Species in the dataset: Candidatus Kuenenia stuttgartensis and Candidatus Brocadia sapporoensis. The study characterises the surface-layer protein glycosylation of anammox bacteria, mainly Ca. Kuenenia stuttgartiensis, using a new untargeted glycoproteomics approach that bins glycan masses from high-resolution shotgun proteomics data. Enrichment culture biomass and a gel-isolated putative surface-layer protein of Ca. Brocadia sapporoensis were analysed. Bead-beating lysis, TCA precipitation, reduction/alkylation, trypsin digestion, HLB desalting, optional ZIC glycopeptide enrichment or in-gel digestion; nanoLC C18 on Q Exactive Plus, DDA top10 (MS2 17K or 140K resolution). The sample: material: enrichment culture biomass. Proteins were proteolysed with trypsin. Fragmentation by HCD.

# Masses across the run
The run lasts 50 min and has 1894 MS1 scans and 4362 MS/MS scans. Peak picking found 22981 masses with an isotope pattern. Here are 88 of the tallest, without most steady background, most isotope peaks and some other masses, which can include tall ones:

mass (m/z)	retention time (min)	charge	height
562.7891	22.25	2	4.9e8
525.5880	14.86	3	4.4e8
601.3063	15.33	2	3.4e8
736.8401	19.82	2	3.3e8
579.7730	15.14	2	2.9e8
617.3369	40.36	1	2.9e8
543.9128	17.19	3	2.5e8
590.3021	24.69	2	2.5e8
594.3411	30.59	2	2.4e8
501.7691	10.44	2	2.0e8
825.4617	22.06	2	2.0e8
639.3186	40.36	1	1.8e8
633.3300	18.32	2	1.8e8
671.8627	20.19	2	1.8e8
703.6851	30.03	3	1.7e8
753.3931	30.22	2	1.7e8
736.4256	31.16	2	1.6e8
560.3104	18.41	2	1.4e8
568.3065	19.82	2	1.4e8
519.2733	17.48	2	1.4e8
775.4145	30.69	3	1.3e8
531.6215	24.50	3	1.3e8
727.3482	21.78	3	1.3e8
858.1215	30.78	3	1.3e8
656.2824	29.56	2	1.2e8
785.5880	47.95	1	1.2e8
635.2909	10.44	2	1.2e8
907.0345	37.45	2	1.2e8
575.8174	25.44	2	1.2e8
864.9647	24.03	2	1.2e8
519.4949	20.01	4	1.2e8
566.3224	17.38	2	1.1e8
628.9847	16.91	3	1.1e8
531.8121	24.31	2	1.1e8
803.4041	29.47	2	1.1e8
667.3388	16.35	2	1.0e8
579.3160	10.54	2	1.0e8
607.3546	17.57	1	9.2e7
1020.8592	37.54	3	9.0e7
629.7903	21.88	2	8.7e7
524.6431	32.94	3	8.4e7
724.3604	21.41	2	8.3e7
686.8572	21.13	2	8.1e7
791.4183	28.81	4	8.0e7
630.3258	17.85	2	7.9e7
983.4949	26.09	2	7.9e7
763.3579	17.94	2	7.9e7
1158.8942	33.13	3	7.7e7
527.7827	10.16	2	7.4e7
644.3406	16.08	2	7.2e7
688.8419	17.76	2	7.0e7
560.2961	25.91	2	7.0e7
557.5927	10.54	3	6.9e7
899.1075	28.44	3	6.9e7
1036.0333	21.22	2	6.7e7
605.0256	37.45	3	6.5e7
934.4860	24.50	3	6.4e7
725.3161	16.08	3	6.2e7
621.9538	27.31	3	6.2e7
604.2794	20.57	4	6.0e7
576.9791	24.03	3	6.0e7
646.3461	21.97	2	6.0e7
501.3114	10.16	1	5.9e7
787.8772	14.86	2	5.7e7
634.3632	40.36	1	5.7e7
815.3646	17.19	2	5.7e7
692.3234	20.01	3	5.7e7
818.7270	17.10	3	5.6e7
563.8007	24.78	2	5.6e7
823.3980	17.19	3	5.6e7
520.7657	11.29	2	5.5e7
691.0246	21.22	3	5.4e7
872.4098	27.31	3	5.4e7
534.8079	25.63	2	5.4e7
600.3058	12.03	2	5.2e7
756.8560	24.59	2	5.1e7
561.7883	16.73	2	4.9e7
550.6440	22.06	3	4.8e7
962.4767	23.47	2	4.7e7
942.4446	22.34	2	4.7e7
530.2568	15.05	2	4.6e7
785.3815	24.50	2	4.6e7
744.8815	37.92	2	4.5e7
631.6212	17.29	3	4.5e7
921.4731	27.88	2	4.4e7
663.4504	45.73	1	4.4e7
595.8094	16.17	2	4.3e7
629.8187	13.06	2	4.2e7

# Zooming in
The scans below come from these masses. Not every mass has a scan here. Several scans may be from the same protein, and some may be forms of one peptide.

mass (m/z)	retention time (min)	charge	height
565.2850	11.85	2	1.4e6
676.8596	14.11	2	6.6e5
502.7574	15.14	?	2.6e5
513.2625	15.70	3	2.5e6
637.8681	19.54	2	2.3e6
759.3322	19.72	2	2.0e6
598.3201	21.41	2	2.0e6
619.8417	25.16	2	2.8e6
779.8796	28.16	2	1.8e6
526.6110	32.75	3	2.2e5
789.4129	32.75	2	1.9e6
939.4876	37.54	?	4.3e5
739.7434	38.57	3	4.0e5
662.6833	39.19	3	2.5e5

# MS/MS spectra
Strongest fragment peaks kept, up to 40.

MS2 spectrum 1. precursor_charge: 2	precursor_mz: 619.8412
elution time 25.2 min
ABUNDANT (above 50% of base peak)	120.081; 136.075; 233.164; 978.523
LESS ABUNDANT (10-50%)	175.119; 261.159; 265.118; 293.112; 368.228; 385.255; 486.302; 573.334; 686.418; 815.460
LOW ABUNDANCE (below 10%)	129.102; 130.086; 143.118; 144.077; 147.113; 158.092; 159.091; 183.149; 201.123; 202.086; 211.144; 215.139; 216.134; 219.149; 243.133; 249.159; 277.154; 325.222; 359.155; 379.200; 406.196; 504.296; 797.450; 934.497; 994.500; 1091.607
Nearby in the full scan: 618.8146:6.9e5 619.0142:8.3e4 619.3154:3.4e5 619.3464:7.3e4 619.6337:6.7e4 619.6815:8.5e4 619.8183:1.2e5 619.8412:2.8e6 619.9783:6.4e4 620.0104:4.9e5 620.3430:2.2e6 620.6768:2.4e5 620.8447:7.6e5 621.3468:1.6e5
Peptide candidates:
#1 FLYELSTPLR (confident, 99%)
Source protein: Formate--tetrahydrofolate ligase (ftsH, Q1PUK7, Kuenenia stuttgartiensis)
Explained peaks: 175.119 is y1, 385.255 is y3, 486.302 is y4, 573.334 is y5, 686.418 is y6, 815.460 is y7, 978.523 is y8, 1091.607 is y9, 261.159 is b2, 158.092 is y1-NH3, 368.228 is y3-NH3, 797.450 is y7-H2O, 233.164 is a2, 183.149 is int PL-CO, 201.123 is int LS, 211.144 is int PL, 215.139 is int EL-CO, 243.133 is int EL, 249.159 is int LY-CO, 265.118 is int YE-CO, 277.154 is int LY, 293.112 is int YE, 406.196 is int LYE, 120.081 is imm(F), 136.075 is imm(Y)

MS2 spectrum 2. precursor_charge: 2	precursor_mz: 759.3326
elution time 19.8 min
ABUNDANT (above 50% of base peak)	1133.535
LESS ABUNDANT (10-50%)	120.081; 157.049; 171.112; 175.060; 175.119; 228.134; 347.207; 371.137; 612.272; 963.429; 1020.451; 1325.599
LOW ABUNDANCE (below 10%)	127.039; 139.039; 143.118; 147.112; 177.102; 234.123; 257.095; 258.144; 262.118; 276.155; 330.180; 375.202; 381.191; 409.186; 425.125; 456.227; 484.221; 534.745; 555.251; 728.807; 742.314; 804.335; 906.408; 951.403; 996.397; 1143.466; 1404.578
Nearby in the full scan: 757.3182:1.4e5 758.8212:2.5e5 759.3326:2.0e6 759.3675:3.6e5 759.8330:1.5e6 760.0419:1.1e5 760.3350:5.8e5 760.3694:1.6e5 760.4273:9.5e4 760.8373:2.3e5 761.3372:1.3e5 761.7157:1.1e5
Peptide candidates: unidentified

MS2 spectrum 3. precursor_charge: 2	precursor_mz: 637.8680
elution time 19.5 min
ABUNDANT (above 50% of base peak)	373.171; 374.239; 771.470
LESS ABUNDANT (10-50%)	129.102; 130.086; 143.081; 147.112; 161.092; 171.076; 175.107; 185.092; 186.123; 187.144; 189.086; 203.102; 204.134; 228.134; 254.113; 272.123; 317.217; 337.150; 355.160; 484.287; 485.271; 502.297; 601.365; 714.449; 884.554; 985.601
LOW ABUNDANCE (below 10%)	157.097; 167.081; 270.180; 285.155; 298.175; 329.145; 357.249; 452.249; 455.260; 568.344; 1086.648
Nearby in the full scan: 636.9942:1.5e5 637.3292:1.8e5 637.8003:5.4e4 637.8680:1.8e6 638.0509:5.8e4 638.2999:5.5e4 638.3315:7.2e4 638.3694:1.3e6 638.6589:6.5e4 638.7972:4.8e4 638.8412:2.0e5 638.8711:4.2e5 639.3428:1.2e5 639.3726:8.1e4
Peptide candidates:
#1 STTTIGLVQGLGK (confident, 99%)
Source protein: Formate--tetrahydrofolate ligase (ftsH, Q1PUK7, Kuenenia stuttgartiensis)
Explained peaks: 147.112 is y1, 204.134 is y2, 317.217 is y3, 374.239 is y4, 502.297 is y5, 601.365 is y6, 714.449 is y7, 771.470 is y8, 884.554 is y9, 985.601 is y10, 1086.648 is y11, 189.086 is b2, 129.102 is y1-H2O, 130.086 is y1-NH3, 186.123 is y2-H2O, 485.271 is y5-NH3, 171.076 is b2-H2O, 272.123 is b3-H2O, 373.171 is b4-H2O, 161.092 is a2, 175.107 is int TT-CO, 185.092 is int TT-H2O, 203.102 is int TT, 228.134 is int VQ, 270.180 is int GLV, 285.155 is int VQG

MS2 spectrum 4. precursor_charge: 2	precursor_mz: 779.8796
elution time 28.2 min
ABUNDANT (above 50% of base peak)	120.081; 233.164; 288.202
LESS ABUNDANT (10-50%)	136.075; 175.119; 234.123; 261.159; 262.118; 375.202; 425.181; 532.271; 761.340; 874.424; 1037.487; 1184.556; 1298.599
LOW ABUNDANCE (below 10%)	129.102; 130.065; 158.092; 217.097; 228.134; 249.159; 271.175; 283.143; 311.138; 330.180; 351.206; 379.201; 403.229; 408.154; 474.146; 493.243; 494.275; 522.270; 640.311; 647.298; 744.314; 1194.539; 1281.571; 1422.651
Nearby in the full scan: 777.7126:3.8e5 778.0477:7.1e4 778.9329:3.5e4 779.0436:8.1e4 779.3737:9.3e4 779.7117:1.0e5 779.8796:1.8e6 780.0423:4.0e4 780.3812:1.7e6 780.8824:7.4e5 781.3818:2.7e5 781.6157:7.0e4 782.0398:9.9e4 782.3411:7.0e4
Peptide candidates:
#1 FINFYLNDEDIR (confident, 99%)
Source protein: Putative molybdopterin synthase subunit 1 (moaD, Q1PUP8, Kuenenia stuttgartiensis)
Explained peaks: 175.119 is y1, 288.202 is y2, 403.229 is y3, 532.271 is y4, 647.298 is y5, 761.340 is y6, 874.424 is y7, 1037.487 is y8, 1184.556 is y9, 1298.599 is y10, 261.159 is b2, 375.202 is b3, 522.270 is b4, 158.092 is y1-NH3, 271.175 is y2-NH3, 744.314 is y6-NH3, 1281.571 is y10-NH3, 233.164 is a2, 494.275 is a4, 228.134 is int IN, 234.123 is int NF-CO, 262.118 is int NF, 283.143 is int FY-CO, 311.138 is int FY, 425.181 is int NFY, 474.146 is int NDED, 120.081 is imm(F), 136.075 is imm(Y)

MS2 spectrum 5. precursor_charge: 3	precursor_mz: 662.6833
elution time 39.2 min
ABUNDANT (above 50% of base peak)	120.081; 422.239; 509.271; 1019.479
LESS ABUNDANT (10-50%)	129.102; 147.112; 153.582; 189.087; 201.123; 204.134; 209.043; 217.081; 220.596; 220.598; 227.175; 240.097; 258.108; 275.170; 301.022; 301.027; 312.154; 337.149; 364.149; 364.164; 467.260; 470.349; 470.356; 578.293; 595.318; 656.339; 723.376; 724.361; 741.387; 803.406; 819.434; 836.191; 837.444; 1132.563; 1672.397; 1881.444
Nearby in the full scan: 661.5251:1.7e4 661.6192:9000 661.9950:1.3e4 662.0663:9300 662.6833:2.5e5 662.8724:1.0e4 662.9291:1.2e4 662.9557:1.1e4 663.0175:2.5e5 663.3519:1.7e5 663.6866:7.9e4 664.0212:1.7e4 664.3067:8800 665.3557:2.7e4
Peptide candidates:
#1 QNKIEQILSEFFSFAGK (confident, 99%)
Source protein: Putative small heat shock protein (hsp, Q1PXW2, Kuenenia stuttgartiensis)
Explained peaks: 147.112 is y1, 204.134 is y2, 275.170 is y3, 422.239 is y4, 509.271 is y5, 656.339 is y6, 803.406 is y7, 1019.479 is y9, 1132.563 is y10, 741.387 is b6, 129.102 is y1-H2O, 467.260 is b4-NH3, 595.318 is b5-H2O, 723.376 is b6-H2O, 724.361 is b6-NH3, 837.444 is b7-NH3, 189.087 is int SE-CO, 201.123 is int LS, 217.081 is int SE, 227.175 is int IL, 240.097 is int EQ-H2O, 258.108 is int EQ, 364.149 is int SEF, 120.081 is imm(F)

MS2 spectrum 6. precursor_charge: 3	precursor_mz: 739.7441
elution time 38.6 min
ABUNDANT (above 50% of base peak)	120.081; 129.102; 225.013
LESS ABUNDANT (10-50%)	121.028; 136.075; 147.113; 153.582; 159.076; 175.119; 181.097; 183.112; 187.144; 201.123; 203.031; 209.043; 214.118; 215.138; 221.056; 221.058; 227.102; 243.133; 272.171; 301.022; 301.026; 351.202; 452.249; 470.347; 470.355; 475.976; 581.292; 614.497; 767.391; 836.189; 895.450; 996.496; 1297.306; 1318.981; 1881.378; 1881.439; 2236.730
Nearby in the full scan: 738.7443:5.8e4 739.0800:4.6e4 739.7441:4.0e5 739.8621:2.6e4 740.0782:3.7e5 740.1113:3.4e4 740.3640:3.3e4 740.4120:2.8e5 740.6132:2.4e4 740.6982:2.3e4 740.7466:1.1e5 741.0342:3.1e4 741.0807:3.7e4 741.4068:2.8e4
Peptide candidates:
#1 VNGPISQVVTLITGASVETGFK (probable, 90%)
Source protein: Formylmethanofuran dehydrogenase subunit E domain-containing protein (kustc1129, Q1PXB3, Kuenenia stuttgartiensis)
Explained peaks: 147.113 is y1, 351.202 is y3, 452.249 is y4, 581.292 is y5, 767.391 is y7, 895.450 is y9, 996.496 is y10, 214.118 is b2, 129.102 is y1-H2O, 120.081 is imm(F)

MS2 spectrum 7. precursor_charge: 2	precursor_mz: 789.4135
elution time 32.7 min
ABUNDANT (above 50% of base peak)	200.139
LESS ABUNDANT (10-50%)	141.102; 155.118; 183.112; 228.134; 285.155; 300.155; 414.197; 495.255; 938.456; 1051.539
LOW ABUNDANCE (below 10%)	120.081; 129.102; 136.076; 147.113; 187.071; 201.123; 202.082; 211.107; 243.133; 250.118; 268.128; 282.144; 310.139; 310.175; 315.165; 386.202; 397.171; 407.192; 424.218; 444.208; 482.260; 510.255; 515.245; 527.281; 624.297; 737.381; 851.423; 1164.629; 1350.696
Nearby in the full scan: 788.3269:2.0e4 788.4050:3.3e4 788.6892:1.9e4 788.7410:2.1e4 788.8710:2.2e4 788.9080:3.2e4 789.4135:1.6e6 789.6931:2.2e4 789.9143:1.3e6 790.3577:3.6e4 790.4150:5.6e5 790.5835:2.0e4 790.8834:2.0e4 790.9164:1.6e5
Peptide candidates:
#1 NIGEIISNLEANYK (confident, 99%)
Source protein: Putative molybdopterin synthase subunit 1 (moaD, Q1PUP8, Kuenenia stuttgartiensis)
Explained peaks: 147.113 is y1, 310.175 is y2, 424.218 is y3, 495.255 is y4, 624.297 is y5, 737.381 is y6, 851.423 is y7, 938.456 is y8, 1051.539 is y9, 1164.629 is y10, 1350.696 is y12, 228.134 is b2, 285.155 is b3, 414.197 is b4, 527.281 is b5, 129.102 is y1-H2O, 407.192 is y3-NH3, 211.107 is b2-NH3, 268.128 is b3-NH3, 397.171 is b4-NH3, 510.255 is b5-NH3, 200.139 is a2, 386.202 is a4, 183.112 is int IS-H2O, 187.071 is int GE, 201.123 is int IS, 202.082 is int SN, 243.133 is int EI, 282.144 is int IGE-H2O, 300.155 is int IGE, 315.165 is int ISN, 444.208 is int SNLE, 136.076 is imm(Y)

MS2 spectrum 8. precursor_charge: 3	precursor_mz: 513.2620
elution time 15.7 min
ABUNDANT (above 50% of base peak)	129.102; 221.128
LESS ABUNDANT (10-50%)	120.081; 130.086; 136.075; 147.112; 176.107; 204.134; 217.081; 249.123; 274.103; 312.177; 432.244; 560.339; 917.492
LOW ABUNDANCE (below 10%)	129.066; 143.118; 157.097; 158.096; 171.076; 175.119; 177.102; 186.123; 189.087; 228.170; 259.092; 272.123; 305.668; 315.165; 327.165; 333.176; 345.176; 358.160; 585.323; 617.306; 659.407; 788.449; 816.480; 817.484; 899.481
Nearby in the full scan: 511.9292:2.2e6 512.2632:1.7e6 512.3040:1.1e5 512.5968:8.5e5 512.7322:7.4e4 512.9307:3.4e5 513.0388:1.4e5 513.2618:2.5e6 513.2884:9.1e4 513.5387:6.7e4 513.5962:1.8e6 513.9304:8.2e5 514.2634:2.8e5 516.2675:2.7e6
Peptide candidates:
#1 TFTDGVEEVKVEGK (confident, 99%)
Source protein: Putative molybdopterin synthase subunit 1 (moaD, Q1PUP8, Kuenenia stuttgartiensis)
Explained peaks: 147.112 is y1, 204.134 is y2, 333.176 is y3, 432.244 is y4, 560.339 is y5, 659.407 is y6, 788.449 is y7, 917.492 is y8, 249.123 is b2, 129.102 is y1-H2O, 130.086 is y1-NH3, 186.123 is y2-H2O, 315.165 is y3-H2O, 899.481 is y8-H2O, 221.128 is a2, 157.097 is int GV, 189.087 is int TD-CO, 217.081 is int TD, 228.170 is int VK, 259.092 is int EE, 272.123 is int DGV, 274.103 is int TDG, 358.160 is int VEE, 120.081 is imm(F)

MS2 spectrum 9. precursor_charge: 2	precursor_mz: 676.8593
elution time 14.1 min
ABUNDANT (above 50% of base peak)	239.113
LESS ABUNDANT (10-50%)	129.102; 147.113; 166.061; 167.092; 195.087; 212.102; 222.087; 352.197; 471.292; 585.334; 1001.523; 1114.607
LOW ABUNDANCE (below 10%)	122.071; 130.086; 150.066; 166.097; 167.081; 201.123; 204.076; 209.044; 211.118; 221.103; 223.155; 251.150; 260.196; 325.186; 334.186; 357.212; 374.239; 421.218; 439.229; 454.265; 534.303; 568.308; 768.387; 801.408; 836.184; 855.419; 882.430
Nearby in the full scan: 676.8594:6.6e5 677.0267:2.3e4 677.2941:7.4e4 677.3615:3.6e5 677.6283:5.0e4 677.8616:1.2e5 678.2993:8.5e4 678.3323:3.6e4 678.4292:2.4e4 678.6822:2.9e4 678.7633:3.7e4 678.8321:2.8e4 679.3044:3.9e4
Peptide candidates:
#1 THLSLTDNPNIK (confident, 99%)
Source protein: Formate--tetrahydrofolate ligase (ftsH, Q1PUK7, Kuenenia stuttgartiensis)
Explained peaks: 147.113 is y1, 260.196 is y2, 374.239 is y3, 471.292 is y4, 585.334 is y5, 801.408 is y7, 1001.523 is y9, 1114.607 is y10, 239.113 is b2, 352.197 is b3, 439.229 is b4, 768.387 is b7, 882.430 is b8, 129.102 is y1-H2O, 130.086 is y1-NH3, 357.212 is y3-NH3, 454.265 is y4-NH3, 568.308 is y5-NH3, 221.103 is b2-H2O, 334.186 is b3-H2O, 421.218 is b4-H2O, 534.303 is b5-H2O, 211.118 is a2, 201.123 is int LS, 212.102 is int NP, 223.155 is int HL-CO, 251.150 is int HL, 325.186 is int PNI

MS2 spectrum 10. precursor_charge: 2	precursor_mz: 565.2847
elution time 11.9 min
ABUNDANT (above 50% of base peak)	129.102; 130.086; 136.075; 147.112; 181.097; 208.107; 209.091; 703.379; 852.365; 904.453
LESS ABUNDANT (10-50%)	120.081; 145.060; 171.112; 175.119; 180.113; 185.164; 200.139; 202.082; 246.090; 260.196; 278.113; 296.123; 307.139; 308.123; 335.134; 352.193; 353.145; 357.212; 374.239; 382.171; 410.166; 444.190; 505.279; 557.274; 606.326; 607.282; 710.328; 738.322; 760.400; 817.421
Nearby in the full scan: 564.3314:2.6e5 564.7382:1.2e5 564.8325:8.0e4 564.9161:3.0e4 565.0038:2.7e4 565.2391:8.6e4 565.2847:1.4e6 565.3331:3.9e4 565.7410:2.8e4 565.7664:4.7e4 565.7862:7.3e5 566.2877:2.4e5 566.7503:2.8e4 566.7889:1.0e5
Peptide candidates:
#1 QPSGGPTMNIK (confident, 99%)
Source protein: Formate--tetrahydrofolate ligase (ftsH, Q1PUK7, Kuenenia stuttgartiensis)
Explained peaks: 147.112 is y1, 260.196 is y2, 374.239 is y3, 505.279 is y4, 606.326 is y5, 703.379 is y6, 352.193 is y6²⁺, 760.400 is y7, 817.421 is y8, 904.453 is y9, 129.102 is y1-H2O, 130.086 is y1-NH3, 357.212 is y3-NH3, 208.107 is b2-H2O, 209.091 is b2-NH3, 296.123 is b3-NH3, 353.145 is b4-NH3, 410.166 is b5-NH3, 607.282 is b7-H2O, 738.322 is b8-H2O, 852.365 is b9-H2O, 145.060 is int SG, 202.082 is int SGG, 246.090 is int MN, 444.190 is int PTMN, 557.274 is int PTMNI

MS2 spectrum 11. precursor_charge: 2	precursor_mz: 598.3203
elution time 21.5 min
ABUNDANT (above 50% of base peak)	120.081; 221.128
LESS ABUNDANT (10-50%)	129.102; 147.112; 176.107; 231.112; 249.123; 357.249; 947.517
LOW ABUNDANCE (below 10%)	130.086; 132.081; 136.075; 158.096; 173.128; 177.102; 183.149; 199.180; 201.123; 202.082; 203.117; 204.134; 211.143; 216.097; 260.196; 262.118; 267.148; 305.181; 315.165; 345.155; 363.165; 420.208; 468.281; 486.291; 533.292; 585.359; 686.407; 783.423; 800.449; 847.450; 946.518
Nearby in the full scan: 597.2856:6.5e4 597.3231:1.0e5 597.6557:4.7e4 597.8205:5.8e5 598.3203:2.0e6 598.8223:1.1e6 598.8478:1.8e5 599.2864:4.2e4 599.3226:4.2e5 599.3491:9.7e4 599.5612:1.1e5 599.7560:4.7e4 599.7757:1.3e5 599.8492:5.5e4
Peptide candidates:
#1 TFFNTVEPIK (confident, 99%)
Source protein: Formylmethanofuran dehydrogenase subunit E domain-containing protein (kustc1129, Q1PXB3, Kuenenia stuttgartiensis)
Explained peaks: 147.112 is y1, 260.196 is y2, 357.249 is y3, 486.291 is y4, 585.359 is y5, 686.407 is y6, 800.449 is y7, 947.517 is y8, 249.123 is b2, 129.102 is y1-H2O, 130.086 is y1-NH3, 468.281 is y4-H2O, 783.423 is y7-NH3, 231.112 is b2-H2O, 221.128 is a2, 173.128 is int TV-CO, 183.149 is int PI-CO, 201.123 is int TV, 211.143 is int PI, 216.097 is int NT, 262.118 is int FN, 315.165 is int NTV, 345.155 is int FNT-H2O, 363.165 is int FNT, 120.081 is imm(F)

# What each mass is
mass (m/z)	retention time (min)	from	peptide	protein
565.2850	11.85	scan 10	QPSGGPTMNIK	ftsH
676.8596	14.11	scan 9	THLSLTDNPNIK	ftsH
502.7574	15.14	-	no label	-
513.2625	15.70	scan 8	TFTDGVEEVKVEGK	moaD
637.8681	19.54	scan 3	STTTIGLVQGLGK	ftsH
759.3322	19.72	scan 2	no label	-
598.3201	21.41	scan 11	TFFNTVEPIK	Formylmethanofuran dehydrogenase subunit E domain-containing protein (Q1PXB3)
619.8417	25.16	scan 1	FLYELSTPLR	ftsH
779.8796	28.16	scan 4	FINFYLNDEDIR	moaD
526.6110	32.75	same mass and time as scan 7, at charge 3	NIGEIISNLEANYK	moaD
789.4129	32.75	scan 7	NIGEIISNLEANYK	moaD
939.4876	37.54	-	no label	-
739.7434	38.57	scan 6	VNGPISQVVTLITGASVETGFK	Formylmethanofuran dehydrogenase subunit E domain-containing protein (Q1PXB3)
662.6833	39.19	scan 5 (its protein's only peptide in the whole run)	QNKIEQILSEFFSFAGK	hsp (rests on one peptide)

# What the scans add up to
- Scans 1, 3, 9 and 10: 4 peptides of Formate--tetrahydrofolate ligase (ftsH, Q1PUK7, Kuenenia stuttgartiensis). These scans cover residues 81-93, 104-114, 465-474 and 519-530 of its 587 residues.
- Scans 4, 7 and 8: 3 peptides of Putative molybdopterin synthase subunit 1 (moaD, Q1PUP8, Kuenenia stuttgartiensis). These scans cover residues 13-40 and 56-67 of its 94 residues.
- Scans 6 and 11: 2 peptides of Formylmethanofuran dehydrogenase subunit E domain-containing protein (kustc1129, Q1PXB3, Kuenenia stuttgartiensis). These scans cover residues 16-25 and 98-119 of its 220 residues.